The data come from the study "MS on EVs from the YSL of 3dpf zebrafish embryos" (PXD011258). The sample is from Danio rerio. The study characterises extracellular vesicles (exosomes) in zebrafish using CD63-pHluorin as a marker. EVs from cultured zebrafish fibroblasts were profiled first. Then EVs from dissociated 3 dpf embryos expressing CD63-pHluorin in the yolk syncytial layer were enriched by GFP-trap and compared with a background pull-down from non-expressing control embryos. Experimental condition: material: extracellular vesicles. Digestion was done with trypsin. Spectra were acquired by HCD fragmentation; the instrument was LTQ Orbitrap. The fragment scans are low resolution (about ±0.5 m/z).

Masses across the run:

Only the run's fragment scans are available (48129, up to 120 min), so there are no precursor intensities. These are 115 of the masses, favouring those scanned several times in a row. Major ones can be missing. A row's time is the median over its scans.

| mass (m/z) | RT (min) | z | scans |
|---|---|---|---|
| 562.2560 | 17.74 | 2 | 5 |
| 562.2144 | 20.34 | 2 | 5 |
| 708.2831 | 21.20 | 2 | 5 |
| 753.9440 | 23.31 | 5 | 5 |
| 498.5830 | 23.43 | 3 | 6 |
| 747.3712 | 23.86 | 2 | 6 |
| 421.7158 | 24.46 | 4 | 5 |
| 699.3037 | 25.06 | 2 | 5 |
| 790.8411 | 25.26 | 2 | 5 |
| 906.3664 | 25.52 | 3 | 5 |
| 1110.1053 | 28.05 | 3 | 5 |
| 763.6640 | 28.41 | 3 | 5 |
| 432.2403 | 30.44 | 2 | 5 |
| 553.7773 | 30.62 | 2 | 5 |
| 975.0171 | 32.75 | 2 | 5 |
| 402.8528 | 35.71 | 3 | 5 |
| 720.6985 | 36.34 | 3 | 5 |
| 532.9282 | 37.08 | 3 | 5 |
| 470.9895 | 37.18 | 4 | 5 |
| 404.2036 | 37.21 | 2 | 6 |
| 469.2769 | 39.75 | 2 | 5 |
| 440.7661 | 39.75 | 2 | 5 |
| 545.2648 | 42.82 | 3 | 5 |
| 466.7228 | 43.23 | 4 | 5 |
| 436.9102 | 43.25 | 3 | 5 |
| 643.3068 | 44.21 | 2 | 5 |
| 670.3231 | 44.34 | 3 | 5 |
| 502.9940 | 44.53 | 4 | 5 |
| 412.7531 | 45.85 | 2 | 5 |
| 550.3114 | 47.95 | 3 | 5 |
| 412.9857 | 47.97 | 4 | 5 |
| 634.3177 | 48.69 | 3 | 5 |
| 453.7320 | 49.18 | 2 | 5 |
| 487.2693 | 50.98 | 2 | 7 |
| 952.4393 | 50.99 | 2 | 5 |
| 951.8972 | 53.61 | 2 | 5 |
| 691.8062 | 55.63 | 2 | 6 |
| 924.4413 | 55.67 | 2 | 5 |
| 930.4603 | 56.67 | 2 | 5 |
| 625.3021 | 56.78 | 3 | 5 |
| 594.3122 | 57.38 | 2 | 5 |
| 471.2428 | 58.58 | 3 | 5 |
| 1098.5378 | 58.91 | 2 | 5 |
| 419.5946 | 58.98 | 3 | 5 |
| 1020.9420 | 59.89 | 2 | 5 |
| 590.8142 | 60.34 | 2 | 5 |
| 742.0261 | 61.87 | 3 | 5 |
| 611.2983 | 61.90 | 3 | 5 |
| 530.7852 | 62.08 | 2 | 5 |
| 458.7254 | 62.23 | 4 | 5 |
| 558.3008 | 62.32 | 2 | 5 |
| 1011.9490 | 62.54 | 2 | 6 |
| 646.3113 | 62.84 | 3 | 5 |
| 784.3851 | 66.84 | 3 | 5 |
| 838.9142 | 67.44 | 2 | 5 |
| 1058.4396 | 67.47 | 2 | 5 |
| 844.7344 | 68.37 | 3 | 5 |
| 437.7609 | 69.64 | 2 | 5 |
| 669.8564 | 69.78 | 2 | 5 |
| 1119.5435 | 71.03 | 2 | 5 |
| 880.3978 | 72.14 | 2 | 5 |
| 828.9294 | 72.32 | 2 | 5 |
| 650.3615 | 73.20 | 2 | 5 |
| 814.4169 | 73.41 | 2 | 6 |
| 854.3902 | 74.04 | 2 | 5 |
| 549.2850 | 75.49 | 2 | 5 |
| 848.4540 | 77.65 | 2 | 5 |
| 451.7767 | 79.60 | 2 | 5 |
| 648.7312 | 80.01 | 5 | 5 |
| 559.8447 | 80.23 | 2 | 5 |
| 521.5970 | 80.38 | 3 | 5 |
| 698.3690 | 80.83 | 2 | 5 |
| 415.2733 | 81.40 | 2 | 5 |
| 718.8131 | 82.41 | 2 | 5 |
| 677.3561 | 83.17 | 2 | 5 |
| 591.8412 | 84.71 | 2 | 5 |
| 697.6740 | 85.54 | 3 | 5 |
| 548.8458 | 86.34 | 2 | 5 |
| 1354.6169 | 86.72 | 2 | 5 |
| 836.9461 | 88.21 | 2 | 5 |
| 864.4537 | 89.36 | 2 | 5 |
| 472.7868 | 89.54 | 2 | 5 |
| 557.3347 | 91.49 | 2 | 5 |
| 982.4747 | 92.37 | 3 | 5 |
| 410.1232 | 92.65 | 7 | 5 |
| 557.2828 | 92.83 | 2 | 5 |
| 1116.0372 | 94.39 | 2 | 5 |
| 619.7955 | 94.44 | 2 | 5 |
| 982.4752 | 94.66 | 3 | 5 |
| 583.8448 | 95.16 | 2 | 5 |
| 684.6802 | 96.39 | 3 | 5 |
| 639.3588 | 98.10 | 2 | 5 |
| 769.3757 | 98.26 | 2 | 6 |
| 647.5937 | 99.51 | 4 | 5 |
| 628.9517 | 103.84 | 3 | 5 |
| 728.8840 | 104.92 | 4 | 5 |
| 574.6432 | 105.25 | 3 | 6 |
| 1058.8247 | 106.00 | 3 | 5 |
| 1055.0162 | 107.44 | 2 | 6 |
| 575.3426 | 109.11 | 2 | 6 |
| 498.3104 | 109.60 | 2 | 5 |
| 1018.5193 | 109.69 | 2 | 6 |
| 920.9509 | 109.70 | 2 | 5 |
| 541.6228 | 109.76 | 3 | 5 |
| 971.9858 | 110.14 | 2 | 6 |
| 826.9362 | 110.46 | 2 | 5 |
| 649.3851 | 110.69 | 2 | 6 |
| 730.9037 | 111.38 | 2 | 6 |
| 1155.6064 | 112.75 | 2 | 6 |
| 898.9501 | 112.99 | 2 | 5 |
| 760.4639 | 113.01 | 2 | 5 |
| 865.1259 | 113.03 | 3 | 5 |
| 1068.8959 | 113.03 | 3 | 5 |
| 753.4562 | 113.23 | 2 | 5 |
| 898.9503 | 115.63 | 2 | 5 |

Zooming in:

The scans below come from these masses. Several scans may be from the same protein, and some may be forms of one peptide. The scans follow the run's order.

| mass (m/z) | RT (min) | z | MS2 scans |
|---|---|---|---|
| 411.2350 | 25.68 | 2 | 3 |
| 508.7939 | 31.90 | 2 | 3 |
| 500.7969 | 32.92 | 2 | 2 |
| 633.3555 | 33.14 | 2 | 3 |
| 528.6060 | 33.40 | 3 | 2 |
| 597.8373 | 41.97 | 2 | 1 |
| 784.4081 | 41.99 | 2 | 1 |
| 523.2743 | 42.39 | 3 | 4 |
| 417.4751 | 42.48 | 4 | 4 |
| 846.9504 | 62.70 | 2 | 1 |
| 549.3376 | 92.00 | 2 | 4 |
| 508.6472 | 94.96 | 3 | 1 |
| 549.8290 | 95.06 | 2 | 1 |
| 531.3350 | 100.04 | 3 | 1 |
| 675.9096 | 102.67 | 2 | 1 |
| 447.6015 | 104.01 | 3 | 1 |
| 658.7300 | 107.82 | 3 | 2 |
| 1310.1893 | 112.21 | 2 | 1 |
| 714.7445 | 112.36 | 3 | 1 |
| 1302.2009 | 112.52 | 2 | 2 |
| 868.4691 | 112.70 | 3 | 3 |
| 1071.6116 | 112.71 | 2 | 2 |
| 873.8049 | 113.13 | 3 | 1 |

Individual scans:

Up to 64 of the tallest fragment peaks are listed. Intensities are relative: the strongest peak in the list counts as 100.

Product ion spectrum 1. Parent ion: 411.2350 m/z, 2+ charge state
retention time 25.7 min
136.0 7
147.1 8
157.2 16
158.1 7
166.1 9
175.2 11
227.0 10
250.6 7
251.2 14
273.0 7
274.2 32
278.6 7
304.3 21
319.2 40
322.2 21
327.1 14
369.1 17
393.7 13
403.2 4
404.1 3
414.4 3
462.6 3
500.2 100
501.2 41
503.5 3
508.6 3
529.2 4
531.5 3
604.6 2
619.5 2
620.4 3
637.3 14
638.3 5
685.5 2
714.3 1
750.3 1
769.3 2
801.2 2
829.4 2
Peptide candidates:
1) ALHPEVR - secure
From: Vitellogenin 1 (vtg1, Q1LWN2)
Interpreted peaks: 500.2 y4; 501.2 y4 isotope; 319.2 y5²⁺; 274.2 y2; 322.2 b3; 304.3 b3-H2O; 157.2 a2; 637.3 y5; 175.2 y1; 250.6 y4²⁺; 638.3 y5 isotope; 403.2 y3; 620.4 y5-NH3

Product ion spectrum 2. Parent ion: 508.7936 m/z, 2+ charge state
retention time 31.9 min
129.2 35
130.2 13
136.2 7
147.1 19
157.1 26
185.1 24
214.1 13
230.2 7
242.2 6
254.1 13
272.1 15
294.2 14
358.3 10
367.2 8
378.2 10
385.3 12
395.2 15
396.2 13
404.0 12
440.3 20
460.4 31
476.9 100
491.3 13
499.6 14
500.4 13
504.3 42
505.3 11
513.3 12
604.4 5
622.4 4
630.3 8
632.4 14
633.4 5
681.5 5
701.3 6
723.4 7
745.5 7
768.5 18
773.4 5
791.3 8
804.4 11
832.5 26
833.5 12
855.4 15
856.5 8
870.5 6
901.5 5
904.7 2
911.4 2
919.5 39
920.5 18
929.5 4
Peptide candidates:
1) PSSLKPIM[Oxidation]K - secure
From: Vitellogenin 1 (vtg1, Q1LWN2)
Interpreted peaks: 504.3 y4; 919.5 y8; 129.2 y1-H2O; 460.4 y8²⁺; 157.1 a2; 832.5 y7; 185.1 b2; 147.1 y1; 920.5 y8 isotope; 272.1 b3; 499.6 p-H2O²⁺; 632.4 y5; 294.2 y2; 254.1 b3-H2O; 513.3 b5; 385.3 b4; 833.5 y7 isotope; 505.3 y4 isotope; 367.2 b4-H2O; 745.5 y6; 723.4 b7; 870.5 b8; 633.4 y5 isotope; 901.5 y8-H2O

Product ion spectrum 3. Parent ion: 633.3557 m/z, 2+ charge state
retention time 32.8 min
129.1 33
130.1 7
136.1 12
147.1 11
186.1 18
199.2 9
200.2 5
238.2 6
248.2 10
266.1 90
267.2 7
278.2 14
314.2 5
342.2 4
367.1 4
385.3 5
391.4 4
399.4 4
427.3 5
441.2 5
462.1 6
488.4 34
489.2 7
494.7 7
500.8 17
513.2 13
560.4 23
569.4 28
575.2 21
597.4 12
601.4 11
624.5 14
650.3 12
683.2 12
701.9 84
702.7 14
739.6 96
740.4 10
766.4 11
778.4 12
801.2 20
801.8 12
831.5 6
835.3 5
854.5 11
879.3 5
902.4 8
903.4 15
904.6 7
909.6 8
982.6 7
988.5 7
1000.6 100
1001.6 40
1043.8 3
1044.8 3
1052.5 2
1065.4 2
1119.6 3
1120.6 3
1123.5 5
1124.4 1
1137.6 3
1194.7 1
Peptide candidates:
1) AGHPSSLKPIMK - secure
From: Vitellogenin 1 (vtg1, Q1LWN2)
Interpreted peaks: 1000.6 y9; 266.1 b3; 1001.6 y9 isotope; 488.4 y4; 129.1 b2; 569.4 y10²⁺; 560.4 b11²⁺ or y10-H2O²⁺; 500.8 y9²⁺; 903.4 y8; 624.5 p-H2O²⁺; 278.2 y2; 778.4 b8; 650.3 b7; 147.1 y1; 248.2 b3-H2O; 489.2 y4 isotope; 904.6 y8 isotope; 982.6 y9-H2O; 988.5 b10; 238.2 a3; 391.4 y3; 1137.6 y10; 1194.7 y11

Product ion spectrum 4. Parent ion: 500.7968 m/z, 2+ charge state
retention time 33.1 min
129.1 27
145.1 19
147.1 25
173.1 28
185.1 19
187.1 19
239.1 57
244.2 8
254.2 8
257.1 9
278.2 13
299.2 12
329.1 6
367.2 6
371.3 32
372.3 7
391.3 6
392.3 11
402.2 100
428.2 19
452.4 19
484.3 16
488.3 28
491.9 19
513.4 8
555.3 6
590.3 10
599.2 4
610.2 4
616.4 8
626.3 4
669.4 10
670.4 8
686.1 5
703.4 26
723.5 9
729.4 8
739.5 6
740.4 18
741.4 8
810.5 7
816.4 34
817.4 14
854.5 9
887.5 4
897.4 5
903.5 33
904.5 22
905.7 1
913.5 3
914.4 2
Relative to scan 2, this peptide measures about 15.99 Da lighter. Shared peaks include scan 2's b2, b5, b7 and y1. Moved by the same mass: scan 2's b8 to 854.5, y2 to 278.2, y4 to 488.3, y5 to 616.4, y6 to 729.4.
Peptide candidates:
1) PSSLKPIMK - secure
From: Vitellogenin 1 (vtg1, Q1LWN2)
Interpreted peaks: 816.4 y7; 903.5 y8; 488.3 y4; 129.1 y1-H2O; 147.1 y1; 904.5 y8 isotope; 452.4 y8²⁺; 185.1 b2; 491.9 p-H2O²⁺; 817.4 y7 isotope; 278.2 y2; 854.5 b8; 723.5 b7; 257.1 b5²⁺; 254.2 b3-H2O; 616.4 y5; 729.4 y6; 513.4 b5; 244.2 a3; 391.3 y3; 367.2 b4-H2O; 610.2 b6

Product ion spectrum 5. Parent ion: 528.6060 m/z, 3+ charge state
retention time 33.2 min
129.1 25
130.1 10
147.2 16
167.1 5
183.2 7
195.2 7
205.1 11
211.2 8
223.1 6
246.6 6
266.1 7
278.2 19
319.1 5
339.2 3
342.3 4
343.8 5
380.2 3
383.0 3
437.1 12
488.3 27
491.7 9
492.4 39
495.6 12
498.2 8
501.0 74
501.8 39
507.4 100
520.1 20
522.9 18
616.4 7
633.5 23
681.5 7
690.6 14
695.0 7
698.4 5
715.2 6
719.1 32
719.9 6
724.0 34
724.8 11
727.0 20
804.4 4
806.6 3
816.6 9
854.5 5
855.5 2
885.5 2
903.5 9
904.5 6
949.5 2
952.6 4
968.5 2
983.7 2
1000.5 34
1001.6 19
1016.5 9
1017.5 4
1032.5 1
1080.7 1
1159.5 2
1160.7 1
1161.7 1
Against scan 3, the neutral mass is about 318.10 Da heavier. Recurring here: scan 3's y1, y2, y4, y8, y9 and y9²⁺. Shifted by that mass: that scan's b7 to 968.5 (b10 here).
Peptide candidates:
1) M[Oxidation]GNAGHPSSLKPIMK - secure
From: Vitellogenin 1 (vtg1, Q1LWN2)
Interpreted peaks: 501.0 y9²⁺; 1000.5 y9; 719.1 y14²⁺; 488.3 y4; 129.1 y1-H2O; 633.5 y12²⁺; 278.2 y2; 1001.6 y9 isotope; 522.9 p-H2O³⁺; 147.2 y1; 690.6 y13²⁺; 205.1 b2; 491.7 y9-H2O²⁺; 903.5 y8; 816.6 y7; 681.5 y13-H2O²⁺; 616.4 y5; 904.5 y8 isotope; 319.1 b3; 885.5 y8-H2O; 968.5 b10

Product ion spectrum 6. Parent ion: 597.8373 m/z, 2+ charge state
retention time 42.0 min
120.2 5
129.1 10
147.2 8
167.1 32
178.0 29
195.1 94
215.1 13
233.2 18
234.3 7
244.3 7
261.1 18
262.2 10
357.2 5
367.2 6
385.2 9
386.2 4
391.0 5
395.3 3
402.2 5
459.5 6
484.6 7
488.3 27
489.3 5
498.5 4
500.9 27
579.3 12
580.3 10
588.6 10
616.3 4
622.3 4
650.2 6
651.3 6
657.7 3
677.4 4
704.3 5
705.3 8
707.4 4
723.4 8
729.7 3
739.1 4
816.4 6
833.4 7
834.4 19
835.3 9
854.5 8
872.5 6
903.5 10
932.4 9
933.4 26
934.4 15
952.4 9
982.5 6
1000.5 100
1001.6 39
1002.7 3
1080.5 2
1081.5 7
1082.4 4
Compared with scan 3, this peptide measures about 71.04 Da lighter. Recurring here: scan 3's y1, y4, y8, y9 and y9²⁺. Moved by the same mass: that scan's b3 to 195.1 (b2 here), b7 to 579.3 (b6 here), b8 to 707.4 (b7 here).
Peptide candidates:
1) GHPSSLKPIMK - secure
From: Vitellogenin 1 (vtg1, Q1LWN2)
Interpreted peaks: 1000.5 y9; 195.1 b2; 1001.6 y9 isotope; 167.1 a2; 178.0 b2-NH3; 500.9 y9²⁺; 488.3 y4; 261.1 y2-NH3; 579.3 b6; 903.5 y8; 129.1 y1-H2O; 147.2 y1; 816.4 y7; 982.5 y9-H2O; 489.3 y4 isotope; 616.3 y5; 707.4 b7

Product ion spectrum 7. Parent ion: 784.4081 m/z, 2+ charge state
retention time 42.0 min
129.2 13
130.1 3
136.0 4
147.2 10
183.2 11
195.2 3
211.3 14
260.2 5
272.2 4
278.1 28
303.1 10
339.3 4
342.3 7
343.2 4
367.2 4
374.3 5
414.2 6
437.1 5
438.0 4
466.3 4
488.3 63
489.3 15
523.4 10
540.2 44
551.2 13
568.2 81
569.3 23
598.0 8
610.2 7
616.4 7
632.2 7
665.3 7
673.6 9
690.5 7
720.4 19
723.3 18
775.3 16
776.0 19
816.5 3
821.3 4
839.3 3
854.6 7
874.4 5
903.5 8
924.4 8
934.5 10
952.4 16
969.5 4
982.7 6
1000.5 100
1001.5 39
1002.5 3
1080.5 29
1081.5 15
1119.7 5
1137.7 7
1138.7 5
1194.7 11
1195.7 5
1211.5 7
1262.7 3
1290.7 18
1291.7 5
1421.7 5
Relative to scan 5, the neutral mass is about 15.99 Da lighter. Shared peaks include scan 5's y1, y2, y4, y5, y7, y8, y9 and y13²⁺. Shifted by that mass: scan 5's b3 to 303.1, b10 to 952.4.
Peptide candidates:
1) MGNAGHPSSLKPIMK - secure
From: Vitellogenin 1 (vtg1, Q1LWN2)
Interpreted peaks: 1000.5 y9; 568.2 b6; 488.3 y4; 540.2 a6; 1001.5 y9 isotope; 1080.5 b11; 278.1 y2; 569.3 b6 isotope; 1290.7 b13; 952.4 b10; 775.3 p-H2O²⁺; 1081.5 b11 isotope; 489.3 y4 isotope; 551.2 b6-NH3; 129.2 y1-H2O; 1194.7 y11; 147.2 y1; 303.1 b3; 934.5 b10-H2O; 598.0 y11²⁺; 903.5 y8; 924.4 a10; 690.5 y13²⁺; 616.4 y5; 1137.7 y10; 665.3 b7; 982.7 y9-H2O; 414.2 b5-NH3; 1291.7 b13 isotope; 260.2 y2-H2O; 1138.7 y10 isotope; 1421.7 b14; 1195.7 y11 isotope; 1119.7 y10-H2O; 821.3 b9-H2O; 839.3 b9; 1262.7 a13; 816.5 y7

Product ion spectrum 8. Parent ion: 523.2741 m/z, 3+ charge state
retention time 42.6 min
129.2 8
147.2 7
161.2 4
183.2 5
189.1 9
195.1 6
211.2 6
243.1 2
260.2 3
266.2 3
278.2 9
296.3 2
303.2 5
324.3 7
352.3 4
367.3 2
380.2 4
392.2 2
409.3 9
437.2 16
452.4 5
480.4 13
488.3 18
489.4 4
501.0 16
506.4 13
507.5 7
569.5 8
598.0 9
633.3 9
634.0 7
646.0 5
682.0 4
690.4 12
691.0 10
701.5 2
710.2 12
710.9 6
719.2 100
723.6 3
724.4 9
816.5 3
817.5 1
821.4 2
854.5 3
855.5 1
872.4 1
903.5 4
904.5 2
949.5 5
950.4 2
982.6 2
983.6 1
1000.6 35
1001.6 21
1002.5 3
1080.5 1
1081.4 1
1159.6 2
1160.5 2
Same neutral mass as scan 7, at another charge. The peaks in common include that scan's y1, y2, y4, y7, y8, y9, y11²⁺ and y13²⁺.
Peptide candidates:
1) MGNAGHPSSLKPIMK - secure
From: Vitellogenin 1 (vtg1, Q1LWN2)
Interpreted peaks: 719.2 y14²⁺; 1000.6 y9; 1001.6 y9 isotope; 488.3 y4; 501.0 y9²⁺; 690.4 y13²⁺; 710.2 y14-H2O²⁺; 189.1 b2; 598.0 y11²⁺; 278.2 y2; 633.3 y12²⁺; 409.3 y7²⁺; 129.2 y1-H2O; 569.5 y10²⁺; 324.3 b7-H2O²⁺; 147.2 y1; 452.4 y8²⁺; 646.0 b13²⁺; 303.2 b3; 903.5 y8; 161.2 a2; 489.4 y4 isotope; 816.5 y7; 260.2 y2-H2O; 1159.6 b12-H2O; 821.4 b9-H2O; 982.6 y9-H2O; 904.5 y8 isotope; 983.6 y9-H2O isotope; 817.5 y7 isotope; 1080.5 b11; 1081.4 b11 isotope

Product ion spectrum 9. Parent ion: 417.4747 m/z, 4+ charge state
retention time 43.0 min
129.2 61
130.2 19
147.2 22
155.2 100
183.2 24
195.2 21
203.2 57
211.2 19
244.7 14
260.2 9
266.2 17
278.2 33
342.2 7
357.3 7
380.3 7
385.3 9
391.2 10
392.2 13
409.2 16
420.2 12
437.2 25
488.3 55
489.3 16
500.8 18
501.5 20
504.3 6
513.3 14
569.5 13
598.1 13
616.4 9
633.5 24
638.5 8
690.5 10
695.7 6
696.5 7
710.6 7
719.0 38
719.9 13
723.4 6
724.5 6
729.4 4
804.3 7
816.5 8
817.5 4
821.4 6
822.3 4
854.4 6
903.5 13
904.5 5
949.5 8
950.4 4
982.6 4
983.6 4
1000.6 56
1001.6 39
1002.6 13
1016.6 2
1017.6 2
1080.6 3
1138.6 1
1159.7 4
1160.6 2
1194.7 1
Relative to scan 7, this peptide measures about 99.07 Da heavier. Shared peaks include that scan's y4, y5, y7, y8, y9, y11, y11²⁺ and y13²⁺.
Peptide candidates:
1) VMGNAGHPSSLKPIMK - secure
From: Vitellogenin 1 (vtg1, Q1LWN2)
Interpreted peaks: 129.2 y1-H2O; 203.2 a2; 1000.6 y9; 488.3 y4; 1001.6 y9 isotope; 719.0 y14²⁺; 278.2 y2; 633.5 y12²⁺; 147.2 y1; 500.8 y9²⁺; 489.3 y4 isotope; 244.7 y4²⁺; 513.3 b6-NH3; 598.1 y11²⁺; 903.5 y8; 569.5 y10²⁺; 690.5 y13²⁺; 391.2 y3; 616.4 y5; 260.2 a3 or y2-H2O; 385.3 b4-NH3; 816.5 y7; 695.7 b14²⁺; 904.5 y8 isotope; 729.4 y6; 983.6 y9-NH3; 817.5 y7 isotope; 982.6 y9-H2O; 1194.7 y11

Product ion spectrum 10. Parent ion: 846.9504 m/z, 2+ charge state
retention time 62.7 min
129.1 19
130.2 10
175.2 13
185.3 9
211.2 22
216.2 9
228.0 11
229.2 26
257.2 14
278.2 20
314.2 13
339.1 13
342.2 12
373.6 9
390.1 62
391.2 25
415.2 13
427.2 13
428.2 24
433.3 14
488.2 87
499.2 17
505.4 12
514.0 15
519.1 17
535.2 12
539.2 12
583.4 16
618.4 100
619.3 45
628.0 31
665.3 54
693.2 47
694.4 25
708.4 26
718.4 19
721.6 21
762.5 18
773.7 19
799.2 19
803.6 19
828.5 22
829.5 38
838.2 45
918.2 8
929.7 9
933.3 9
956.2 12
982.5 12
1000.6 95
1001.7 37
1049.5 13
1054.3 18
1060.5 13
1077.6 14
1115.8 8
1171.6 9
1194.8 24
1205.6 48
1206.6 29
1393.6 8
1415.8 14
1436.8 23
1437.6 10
Compared with scan 9, this peptide measures about 26.02 Da heavier. Shared peaks include that scan's y2, y3, y4, y9 and y11. Moved by the same mass, divided by the ion's charge: scan 9's b14²⁺ to 708.4.
Peptide candidates:
1) [Delta:H(2)C(2)]-VMGNAGHPSSLKPIMK - probable
From: Vitellogenin 1 (vtg1, Q1LWN2)
Interpreted peaks: 1000.6 y9; 488.2 y4; 665.3 a7; 1205.6 b12; 693.2 b7; 838.2 p-H2O²⁺; 1001.7 y9 isotope; 1206.6 b12 isotope; 229.2 a2; 708.4 b14²⁺; 391.2 y3; 428.2 b4; 1194.8 y11; 1436.8 y14; 278.2 y2; 129.1 y1-H2O; 499.2 b5; 257.2 b2; 1415.8 b14; 1077.6 b11; 1049.5 a11; 314.2 b3; 1060.5 b11-NH3; 982.5 y9-H2O; 539.2 b6-NH3; 1437.6 y14 isotope

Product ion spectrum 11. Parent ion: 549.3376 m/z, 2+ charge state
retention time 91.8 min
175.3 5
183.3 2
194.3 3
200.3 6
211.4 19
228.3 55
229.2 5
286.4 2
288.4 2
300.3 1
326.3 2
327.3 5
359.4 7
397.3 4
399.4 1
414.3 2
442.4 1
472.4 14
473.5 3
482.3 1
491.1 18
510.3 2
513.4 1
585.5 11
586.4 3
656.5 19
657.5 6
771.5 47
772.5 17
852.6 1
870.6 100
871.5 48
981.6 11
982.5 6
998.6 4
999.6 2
Peptide candidates:
1) VQVDAILALR - secure
From: Vitellogenin 1 (vtg1, Q1LWN2)
Interpreted peaks: 870.6 y8; 228.3 b2; 871.5 y8 isotope; 771.5 y7; 656.5 y6; 211.4 b2-NH3; 491.1 y9-H2O²⁺; 772.5 y7 isotope; 472.4 y4; 981.6 y9-NH3; 585.5 y5; 359.4 y3; 200.3 a2; 657.5 y6 isotope; 982.5 y9-NH3 isotope; 327.3 b3; 175.3 y1; 998.6 y9; 586.4 y5 isotope; 473.5 y4 isotope; 288.4 y2; 999.6 y9 isotope; 442.4 b4; 513.4 b5

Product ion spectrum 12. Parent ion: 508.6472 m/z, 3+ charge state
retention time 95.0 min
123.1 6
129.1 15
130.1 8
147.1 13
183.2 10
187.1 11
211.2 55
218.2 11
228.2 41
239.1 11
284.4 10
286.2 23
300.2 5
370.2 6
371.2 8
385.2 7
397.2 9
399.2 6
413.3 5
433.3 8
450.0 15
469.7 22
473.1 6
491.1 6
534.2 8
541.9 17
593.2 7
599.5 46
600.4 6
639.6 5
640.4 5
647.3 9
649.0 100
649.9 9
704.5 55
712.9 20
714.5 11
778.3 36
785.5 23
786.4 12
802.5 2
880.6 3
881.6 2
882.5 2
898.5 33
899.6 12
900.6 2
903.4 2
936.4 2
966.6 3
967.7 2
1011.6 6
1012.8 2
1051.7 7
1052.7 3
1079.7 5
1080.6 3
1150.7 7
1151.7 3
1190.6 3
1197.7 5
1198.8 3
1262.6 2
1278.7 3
Relative to scan 11, the neutral mass is about 426.26 Da heavier. The peaks in common include scan 11's b2. Moved by the same mass: scan 11's y2 to 714.5 (y6 here), y3 to 785.5 (y7 here), y4 to 898.5 (y8 here), y5 to 1011.6 (y9 here), y7 to 1197.7 (y11 here).
Peptide candidates:
1) VQVDAILALRNIAK - secure
From: Vitellogenin 1 (vtg1, Q1LWN2)
Interpreted peaks: 649.0 y12²⁺; 211.2 b2-NH3; 599.5 y11²⁺; 228.2 b2; 898.5 y8; 785.5 y7; 712.9 y13²⁺; 541.9 y10²⁺; 450.0 y8²⁺; 129.1 y1-H2O; 147.1 y1; 899.6 y8 isotope; 786.4 y7 isotope; 218.2 y2; 714.5 y6; 397.2 b8-H2O²⁺ or b8-NH3²⁺; 433.3 y12³⁺; 370.2 b7²⁺; 1011.6 y9; 1197.7 y11; 1079.7 b10; 1080.6 b10 isotope; 1198.8 y11 isotope

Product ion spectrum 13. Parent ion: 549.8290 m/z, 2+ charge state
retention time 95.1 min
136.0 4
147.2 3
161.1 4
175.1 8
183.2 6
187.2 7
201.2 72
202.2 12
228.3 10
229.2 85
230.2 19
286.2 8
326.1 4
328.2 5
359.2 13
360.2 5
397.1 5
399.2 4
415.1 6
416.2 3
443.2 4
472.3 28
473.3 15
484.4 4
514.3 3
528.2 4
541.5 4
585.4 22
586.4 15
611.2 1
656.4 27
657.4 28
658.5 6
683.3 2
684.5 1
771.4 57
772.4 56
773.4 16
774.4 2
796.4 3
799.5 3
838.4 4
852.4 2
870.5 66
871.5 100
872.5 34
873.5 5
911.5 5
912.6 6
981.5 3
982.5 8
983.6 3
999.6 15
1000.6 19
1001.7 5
Compared with scan 11, the neutral mass is about 0.98 Da heavier. The peaks in common include scan 11's y1, y3, y4, y5, y6, y7 and y8.
Peptide candidates:
1) VQ[Deamidated]VDAILALR - secure
From: Vitellogenin 1 (vtg1, Q1LWN2)
Interpreted peaks: 229.2 b2; 201.2 a2; 870.5 y8; 771.4 y7; 472.3 y4; 656.4 y6; 585.4 y5; 999.6 y9; 359.2 y3; 175.1 y1; 982.5 y9-NH3; 415.1 a4; 328.2 b3; 443.2 b4; 981.5 y9-H2O; 514.3 b5; 983.6 y9-NH3 isotope; 852.4 y8-H2O

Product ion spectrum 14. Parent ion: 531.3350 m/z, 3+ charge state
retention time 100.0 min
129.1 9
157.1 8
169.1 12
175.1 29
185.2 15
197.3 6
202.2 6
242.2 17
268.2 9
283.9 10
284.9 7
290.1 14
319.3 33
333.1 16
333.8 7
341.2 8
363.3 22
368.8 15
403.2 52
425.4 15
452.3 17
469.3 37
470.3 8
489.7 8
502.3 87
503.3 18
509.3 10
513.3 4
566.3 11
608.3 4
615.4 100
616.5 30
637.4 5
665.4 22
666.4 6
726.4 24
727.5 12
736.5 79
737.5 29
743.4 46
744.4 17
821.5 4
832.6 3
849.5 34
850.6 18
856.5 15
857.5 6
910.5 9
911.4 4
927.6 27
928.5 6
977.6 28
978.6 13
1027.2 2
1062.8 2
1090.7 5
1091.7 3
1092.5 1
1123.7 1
Peptide candidates:
1) KLVQPVALQLVLDR - secure
From: Vitellogenin 1 (vtg1, Q1LWN2)
Interpreted peaks: 615.4 y5; 502.3 y4; 736.5 b7; 403.2 y3; 743.4 y6; 469.3 b4; 849.5 b8; 616.5 y5 isotope; 737.5 b7 isotope; 175.1 y1; 977.6 b9; 927.6 y8; 726.4 y6-NH3; 665.4 b6; 503.3 y4 isotope; 850.6 b8 isotope; 744.4 y6 isotope; 452.3 b4-NH3; 242.2 b2; 333.1 b6²⁺; 856.5 y7; 425.4 b8²⁺; 368.8 b7²⁺; 290.1 y2; 978.6 b9 isotope; 727.5 y6-NH3 isotope; 566.3 b5; 283.9 b5²⁺; 910.5 y8-NH3; 341.2 b3; 157.1 y1-H2O; 470.3 b4 isotope; 928.5 y8 isotope; 202.2 y3²⁺; 857.5 y7 isotope; 666.4 b6 isotope; 637.4 a6; 1090.7 b10; 911.4 y8-NH3 isotope; 832.6 b8-NH3; 1091.7 b10 isotope; 1123.7 y10

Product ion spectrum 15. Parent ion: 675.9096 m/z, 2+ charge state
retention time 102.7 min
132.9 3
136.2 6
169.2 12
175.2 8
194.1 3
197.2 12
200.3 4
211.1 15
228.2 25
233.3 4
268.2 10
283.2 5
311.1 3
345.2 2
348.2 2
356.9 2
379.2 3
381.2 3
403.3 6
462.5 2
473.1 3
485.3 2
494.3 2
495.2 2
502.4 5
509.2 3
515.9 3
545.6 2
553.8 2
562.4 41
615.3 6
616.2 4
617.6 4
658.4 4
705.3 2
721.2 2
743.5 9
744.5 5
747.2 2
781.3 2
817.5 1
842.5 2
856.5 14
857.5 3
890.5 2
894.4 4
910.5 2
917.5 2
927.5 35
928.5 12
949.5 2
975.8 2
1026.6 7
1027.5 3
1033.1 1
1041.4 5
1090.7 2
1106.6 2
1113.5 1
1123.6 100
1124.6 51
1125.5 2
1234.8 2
Against scan 14, this peptide measures about 241.18 Da lighter. The peaks in common include that scan's y1, y3, y4, y5, y6, y7, y8 and y10. Shifted by that mass: that scan's b4 to 228.2 (b2 here).
Peptide candidates:
1) VQPVALQLVLDR - secure
From: Vitellogenin 1 (vtg1, Q1LWN2)
Interpreted peaks: 1123.6 y10; 1124.6 y10 isotope; 562.4 y10²⁺; 927.5 y8; 228.2 b2; 211.1 b2-NH3; 856.5 y7; 928.5 y8 isotope; 743.5 y6; 175.2 y1; 1026.6 y9; 615.3 y5; 403.3 y3; 744.5 y6 isotope; 502.4 y4; 200.3 a2; 857.5 y7 isotope; 1027.5 y9 isotope; 910.5 y8-NH3; 485.3 y4-NH3

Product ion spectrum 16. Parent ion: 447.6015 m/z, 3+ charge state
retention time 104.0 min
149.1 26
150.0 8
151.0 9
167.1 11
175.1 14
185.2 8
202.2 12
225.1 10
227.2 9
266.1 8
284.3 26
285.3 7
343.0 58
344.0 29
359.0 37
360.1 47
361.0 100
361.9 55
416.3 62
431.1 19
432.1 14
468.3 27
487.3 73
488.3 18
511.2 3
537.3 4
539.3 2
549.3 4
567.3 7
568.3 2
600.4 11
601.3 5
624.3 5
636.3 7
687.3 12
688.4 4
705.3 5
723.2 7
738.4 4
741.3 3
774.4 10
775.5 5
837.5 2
Peptide candidates:
1) PSVALVSSLAGALR - secure
From: Vitellogenin 1 (vtg1, Q1LWN2)
Interpreted peaks: 487.3 y5; 416.3 y4; 468.3 b5; 284.3 b6²⁺ or b3; 488.3 y5 isotope; 175.1 y1; 687.3 y7; 600.4 y6; 167.1 b2-H2O; 774.4 y8; 266.1 b3-H2O; 185.2 b2; 567.3 b6; 636.3 b7-H2O; 601.3 y6 isotope; 775.5 y8 isotope; 688.4 y7 isotope; 549.3 b6-H2O; 741.3 b8; 539.3 a6; 568.3 b6 isotope

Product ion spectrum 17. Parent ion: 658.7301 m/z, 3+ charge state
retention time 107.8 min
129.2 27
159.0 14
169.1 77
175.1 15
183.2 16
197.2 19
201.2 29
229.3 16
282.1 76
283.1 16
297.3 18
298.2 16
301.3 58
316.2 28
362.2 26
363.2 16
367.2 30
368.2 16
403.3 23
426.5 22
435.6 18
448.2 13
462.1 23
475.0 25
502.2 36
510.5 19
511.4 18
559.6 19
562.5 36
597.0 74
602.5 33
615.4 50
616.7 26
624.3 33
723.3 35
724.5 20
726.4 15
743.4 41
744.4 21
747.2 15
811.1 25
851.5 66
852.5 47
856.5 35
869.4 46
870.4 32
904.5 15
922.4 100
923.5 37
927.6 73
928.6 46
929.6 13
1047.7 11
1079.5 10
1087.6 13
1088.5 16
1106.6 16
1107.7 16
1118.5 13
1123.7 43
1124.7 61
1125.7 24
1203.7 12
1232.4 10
Compared with scan 14, the neutral mass is about 382.19 Da heavier. Recurring here: that scan's y1, y3, y4, y5, y6, y7, y8 and y10. Shifted by that mass, divided by the ion's charge: scan 14's b2 to 624.3 (b5 here), b3 to 723.3 (b6 here), b4 to 851.5 (b7 here), b5²⁺ to 475.0 (b8²⁺ here), b6 to 1047.7 (b9 here).
Peptide candidates:
1) KEPK[Formyl]LVQPVALQLVLDR - favoured
2) K[Formyl]EPKLVQPVALQLVLDR - outside chance
Too few site-determining ions to place the modification firmly.
From: Vitellogenin 1 (vtg1, Q1LWN2)
Interpreted peaks (first sequence): 927.6 y8; 851.5 b7; 615.4 y5; 928.6 y8 isotope; 1123.7 y10; 743.4 y6; 502.2 y4; 562.5 y10²⁺; 856.5 y7; 723.3 b6; 624.3 b5; 616.7 b11²⁺; 362.2 b6²⁺; 475.0 b8²⁺; 403.3 y3; 426.5 b7²⁺; 744.4 y6 isotope; 724.5 b6 isotope; 1106.6 y10-NH3; 726.4 y6-NH3; 175.1 y1; 1047.7 b9

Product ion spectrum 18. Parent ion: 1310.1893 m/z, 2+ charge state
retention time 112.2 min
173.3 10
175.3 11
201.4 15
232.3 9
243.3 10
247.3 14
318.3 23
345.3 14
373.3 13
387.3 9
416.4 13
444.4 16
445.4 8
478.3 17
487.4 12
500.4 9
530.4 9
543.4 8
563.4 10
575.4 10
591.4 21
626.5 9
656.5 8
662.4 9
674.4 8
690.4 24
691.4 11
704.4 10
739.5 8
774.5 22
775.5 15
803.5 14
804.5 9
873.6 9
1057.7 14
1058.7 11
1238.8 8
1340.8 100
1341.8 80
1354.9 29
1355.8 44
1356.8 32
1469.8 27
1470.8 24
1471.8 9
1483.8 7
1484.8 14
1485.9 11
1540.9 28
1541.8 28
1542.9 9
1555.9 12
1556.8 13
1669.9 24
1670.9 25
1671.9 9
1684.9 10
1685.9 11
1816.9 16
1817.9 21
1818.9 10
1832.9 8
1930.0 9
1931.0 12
Against scan 16, the neutral mass is about 1278.58 Da heavier. Recurring here: that scan's y1, y4, y5 and y8.
Peptide candidates:
1) M[Oxidation]VAC[Carbamidomethyl]IVLFEAEPSVALVSSLAGALR - probable
From: Vitellogenin 1 (vtg1, Q1LWN2)
Interpreted peaks: 1340.8 y14; 1341.8 y14 isotope; 1540.9 y16; 1541.8 y16 isotope; 1469.8 y15; 1670.9 y17 isotope; 1470.8 y15 isotope; 690.4 b6; 1669.9 y17; 774.5 y8; 591.4 b5; 478.3 b4; 1816.9 y18; 803.5 b7; 1057.7 y11; 247.3 b2; 416.4 y4; 487.4 y5; 1931.0 y19 isotope; 691.4 b6 isotope; 175.3 y1; 1058.7 y11 isotope; 1930.0 y19; 662.4 a6; 873.6 y9

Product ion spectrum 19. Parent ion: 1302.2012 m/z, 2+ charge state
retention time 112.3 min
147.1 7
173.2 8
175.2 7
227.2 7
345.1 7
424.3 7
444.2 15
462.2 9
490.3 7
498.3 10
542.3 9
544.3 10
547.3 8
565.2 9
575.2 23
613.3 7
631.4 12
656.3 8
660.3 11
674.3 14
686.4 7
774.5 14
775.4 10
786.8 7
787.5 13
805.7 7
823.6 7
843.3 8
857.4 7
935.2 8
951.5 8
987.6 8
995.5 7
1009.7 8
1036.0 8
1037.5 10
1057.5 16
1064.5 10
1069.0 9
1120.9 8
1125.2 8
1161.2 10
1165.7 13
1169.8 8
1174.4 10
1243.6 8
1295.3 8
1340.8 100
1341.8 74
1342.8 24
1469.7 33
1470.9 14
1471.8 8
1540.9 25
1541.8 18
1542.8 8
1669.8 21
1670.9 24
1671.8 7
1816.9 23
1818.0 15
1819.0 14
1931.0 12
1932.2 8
Against scan 18, the neutral mass is about 15.98 Da lighter. The peaks in common include scan 18's y1, y8, y14, y15, y16, y17 and y18. Shifted by that mass: scan 18's b4 to 462.2, b5 to 575.2, b6 to 674.3, b7 to 787.5.
Peptide candidates:
1) MVAC[Carbamidomethyl]IVLFEAEPSVALVSSLAGALR - secure
From: Vitellogenin 1 (vtg1, Q1LWN2)
Interpreted peaks: 1340.8 y14; 1341.8 y14 isotope; 1469.7 y15; 1540.9 y16; 1670.9 y17 isotope; 575.2 b5; 1816.9 y18; 1669.8 y17; 1541.8 y16 isotope; 444.2 b4-H2O; 1818.0 y18 isotope; 674.3 b6; 774.5 y8; 1470.9 y15 isotope; 787.5 b7; 462.2 b4; 547.3 a5; 656.3 b6-H2O; 1243.6 y13; 175.2 y1; 613.3 y13-H2O²⁺

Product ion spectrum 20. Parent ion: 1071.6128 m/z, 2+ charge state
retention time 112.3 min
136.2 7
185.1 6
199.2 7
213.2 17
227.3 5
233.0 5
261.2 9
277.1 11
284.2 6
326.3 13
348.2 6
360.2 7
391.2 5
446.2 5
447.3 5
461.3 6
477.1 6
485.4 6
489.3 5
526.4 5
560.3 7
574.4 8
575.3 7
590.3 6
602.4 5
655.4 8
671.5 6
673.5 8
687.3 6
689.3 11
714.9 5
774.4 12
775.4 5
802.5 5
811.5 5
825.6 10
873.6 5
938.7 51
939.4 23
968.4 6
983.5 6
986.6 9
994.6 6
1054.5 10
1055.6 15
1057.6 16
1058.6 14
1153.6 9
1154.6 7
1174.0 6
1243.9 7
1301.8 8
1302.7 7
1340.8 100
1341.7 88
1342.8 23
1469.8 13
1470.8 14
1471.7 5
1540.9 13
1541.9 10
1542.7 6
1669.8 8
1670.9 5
Against scan 19, this peptide measures about 461.18 Da lighter. Shared peaks include that scan's y8, y13, y14, y15, y16 and y17. Shifted by that mass: that scan's b6 to 213.2 (b2 here), b7 to 326.3 (b3 here).
Peptide candidates:
1) IVLFEAEPSVALVSSLAGALR - secure
From: Vitellogenin 1 (vtg1, Q1LWN2)
Interpreted peaks: 1340.8 y14; 1341.7 y14 isotope; 213.2 b2; 1057.6 y11; 1470.8 y15 isotope; 1058.6 y11 isotope; 1469.8 y15; 326.3 b3; 1540.9 y16; 774.4 y8; 1541.9 y16 isotope; 986.6 y10 or b9; 1669.8 y17; 574.4 a5; 673.5 b6; 655.4 b6-H2O; 1243.9 y13; 687.3 y7; 185.1 a2; 968.4 b9-H2O; 802.5 b7; 775.4 y8 isotope; 873.6 y9; 602.4 b5; 1670.9 y17 isotope

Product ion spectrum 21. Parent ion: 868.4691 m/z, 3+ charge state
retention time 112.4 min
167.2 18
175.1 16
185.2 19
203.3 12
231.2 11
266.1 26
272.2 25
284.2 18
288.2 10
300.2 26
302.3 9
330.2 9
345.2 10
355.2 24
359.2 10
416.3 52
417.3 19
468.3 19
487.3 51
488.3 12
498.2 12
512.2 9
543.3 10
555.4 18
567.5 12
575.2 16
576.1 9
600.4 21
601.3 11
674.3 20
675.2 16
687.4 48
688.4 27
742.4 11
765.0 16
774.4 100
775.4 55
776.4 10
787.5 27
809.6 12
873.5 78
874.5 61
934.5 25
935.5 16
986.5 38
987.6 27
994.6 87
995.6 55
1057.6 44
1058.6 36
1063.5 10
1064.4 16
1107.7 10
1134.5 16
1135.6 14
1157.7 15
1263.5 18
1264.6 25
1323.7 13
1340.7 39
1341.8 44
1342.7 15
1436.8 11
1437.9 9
Same neutral mass as scan 19, at another charge and at about the same time. The peaks in common include scan 19's b5, b6, b7, y1, y8 and y14.
Peptide candidates:
1) MVAC[Carbamidomethyl]IVLFEAEPSVALVSSLAGALR - secure
From: Vitellogenin 1 (vtg1, Q1LWN2)
Interpreted peaks: 774.4 y8; 873.5 y9; 775.4 y8 isotope; 416.3 y4; 487.3 y5; 687.4 y7; 1057.6 y11; 1340.7 y14; 986.5 y10; 1058.6 y11 isotope; 787.5 b7; 987.6 y10 isotope; 688.4 y7 isotope; 934.5 b8; 600.4 y6; 674.3 b6; 417.3 y4 isotope; 284.2 b3-H2O; 1263.5 b11; 1134.5 b10; 175.1 y1; 575.2 b5; 765.0 b14-H2O²⁺; 935.5 b8 isotope; 1135.6 b10 isotope; 1323.7 y14-NH3; 488.3 y5 isotope; 809.6 b15²⁺; 231.2 b2; 601.3 y6 isotope; 288.2 y2; 359.2 y3; 1063.5 b9

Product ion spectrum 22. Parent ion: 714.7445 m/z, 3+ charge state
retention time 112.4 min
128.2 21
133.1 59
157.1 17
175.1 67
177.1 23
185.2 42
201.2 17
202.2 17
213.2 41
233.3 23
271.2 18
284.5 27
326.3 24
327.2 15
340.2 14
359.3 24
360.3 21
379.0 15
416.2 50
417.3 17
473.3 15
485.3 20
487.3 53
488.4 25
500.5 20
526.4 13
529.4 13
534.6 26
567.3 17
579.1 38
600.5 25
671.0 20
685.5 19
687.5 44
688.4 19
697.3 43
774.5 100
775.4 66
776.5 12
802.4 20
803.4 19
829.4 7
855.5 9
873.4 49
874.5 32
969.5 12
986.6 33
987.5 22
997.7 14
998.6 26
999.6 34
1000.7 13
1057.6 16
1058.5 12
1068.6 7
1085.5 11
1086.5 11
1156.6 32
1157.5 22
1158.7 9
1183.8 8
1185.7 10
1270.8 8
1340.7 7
Same neutral mass as scan 20, in a different charge state and at about the same time. Shared peaks include that scan's b2, b3, b7, y7, y8, y9, y11 and y14.
Peptide candidates:
1) IVLFEAEPSVALVSSLAGALR - secure
From: Vitellogenin 1 (vtg1, Q1LWN2)
Interpreted peaks: 774.5 y8; 175.1 y1; 487.3 y5; 416.2 y4; 873.4 y9; 687.5 y7; 185.2 a2; 213.2 b2; 579.1 y12²⁺ or b11²⁺; 986.6 y10; 874.5 y9 isotope; 1156.6 b11; 600.5 y6; 359.3 y3; 326.3 b3; 1157.5 b11 isotope; 987.5 y10 isotope; 671.0 y14²⁺; 802.4 b7; 688.4 y7 isotope; 271.2 y2-NH3; 157.1 y1-H2O; 417.3 y4 isotope; 1057.6 y11; 473.3 b4; 529.4 y11²⁺; 1058.5 y11 isotope; 1085.5 b10; 1340.7 y14; 1068.6 b10-NH3

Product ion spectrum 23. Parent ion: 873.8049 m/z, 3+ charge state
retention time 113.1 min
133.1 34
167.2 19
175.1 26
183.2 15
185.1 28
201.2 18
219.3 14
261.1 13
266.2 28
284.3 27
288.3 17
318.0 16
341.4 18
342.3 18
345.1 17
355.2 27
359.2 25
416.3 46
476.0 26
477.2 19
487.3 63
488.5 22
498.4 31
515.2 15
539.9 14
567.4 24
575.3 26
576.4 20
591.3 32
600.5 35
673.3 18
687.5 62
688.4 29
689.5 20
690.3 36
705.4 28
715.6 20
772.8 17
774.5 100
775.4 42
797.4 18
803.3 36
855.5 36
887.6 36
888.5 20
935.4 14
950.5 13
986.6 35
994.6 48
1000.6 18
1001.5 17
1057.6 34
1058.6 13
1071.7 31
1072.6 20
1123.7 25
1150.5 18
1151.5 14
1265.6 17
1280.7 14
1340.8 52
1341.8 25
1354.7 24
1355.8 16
Same neutral mass as scan 18, in a different charge state. The peaks in common include that scan's b6, b7, y1, y4, y5, y8, y11 and y14.
Peptide candidates:
1) M[Oxidation]VAC[Carbamidomethyl]IVLFEAEPSVALVSSLAGALR - secure
From: Vitellogenin 1 (vtg1, Q1LWN2)
Interpreted peaks: 774.5 y8; 487.3 y5; 687.5 y7; 1340.8 y14; 416.3 y4; 775.4 y8 isotope; 803.3 b7; 855.5 y9-H2O; 690.3 b6; 986.6 y10; 600.5 y6; 1057.6 y11; 591.3 b5; 1071.7 y21²⁺; 688.4 y7 isotope; 175.1 y1; 1341.8 y14 isotope; 359.2 y3; 488.5 y5 isotope; 342.3 y3-NH3; 1150.5 b10; 288.3 y2; 318.0 b3; 950.5 b8; 1058.6 y11 isotope

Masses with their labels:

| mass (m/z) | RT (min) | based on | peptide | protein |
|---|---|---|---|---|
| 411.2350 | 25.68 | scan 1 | ALHPEVR | vtg1 |
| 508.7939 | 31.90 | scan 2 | PSSLKPIM[Oxidation]K | vtg1 |
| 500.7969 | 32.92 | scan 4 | PSSLKPIMK | vtg1 |
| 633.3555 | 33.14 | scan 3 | AGHPSSLKPIMK | vtg1 |
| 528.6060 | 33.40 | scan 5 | M[Oxidation]GNAGHPSSLKPIMK | vtg1 |
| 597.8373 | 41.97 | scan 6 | GHPSSLKPIMK | vtg1 |
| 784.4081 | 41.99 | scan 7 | MGNAGHPSSLKPIMK | vtg1 |
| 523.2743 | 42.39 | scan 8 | MGNAGHPSSLKPIMK | vtg1 |
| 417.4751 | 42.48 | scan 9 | VMGNAGHPSSLKPIMK | vtg1 |
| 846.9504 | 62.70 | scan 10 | [Delta:H(2)C(2)]-VMGNAGHPSSLKPIMK | vtg1 |
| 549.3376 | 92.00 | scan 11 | VQVDAILALR | vtg1 |
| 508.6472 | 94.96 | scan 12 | VQVDAILALRNIAK | vtg1 |
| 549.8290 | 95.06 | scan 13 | VQ[Deamidated]VDAILALR | vtg1 |
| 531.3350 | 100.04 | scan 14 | KLVQPVALQLVLDR | vtg1 |
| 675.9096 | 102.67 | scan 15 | VQPVALQLVLDR | vtg1 |
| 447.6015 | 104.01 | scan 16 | PSVALVSSLAGALR | vtg1 |
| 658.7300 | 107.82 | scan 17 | KEPK[Formyl]LVQPVALQLVLDR (site uncertain) | vtg1 |
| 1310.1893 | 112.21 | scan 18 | M[Oxidation]VAC[Carbamidomethyl]IVLFEAEPSVALVSSLAGALR | vtg1 |
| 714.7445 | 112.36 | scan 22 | IVLFEAEPSVALVSSLAGALR | vtg1 |
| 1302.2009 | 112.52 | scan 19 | MVAC[Carbamidomethyl]IVLFEAEPSVALVSSLAGALR | vtg1 |
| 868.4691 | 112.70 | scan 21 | MVAC[Carbamidomethyl]IVLFEAEPSVALVSSLAGALR | vtg1 |
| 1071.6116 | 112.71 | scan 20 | IVLFEAEPSVALVSSLAGALR | vtg1 |
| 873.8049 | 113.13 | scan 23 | M[Oxidation]VAC[Carbamidomethyl]IVLFEAEPSVALVSSLAGALR | vtg1 |

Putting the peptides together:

- Scans 1, 2, 3, 4, 5, 6, 7, 8, 9, 10, 11, 12, 13, 14, 15, 16, 17, 18, 19, 20, 21, 22 and 23: 14 peptides of Vitellogenin 1 (vtg1, Q1LWN2). These scans cover residues 483-498 and 514-576 of its 1362 residues.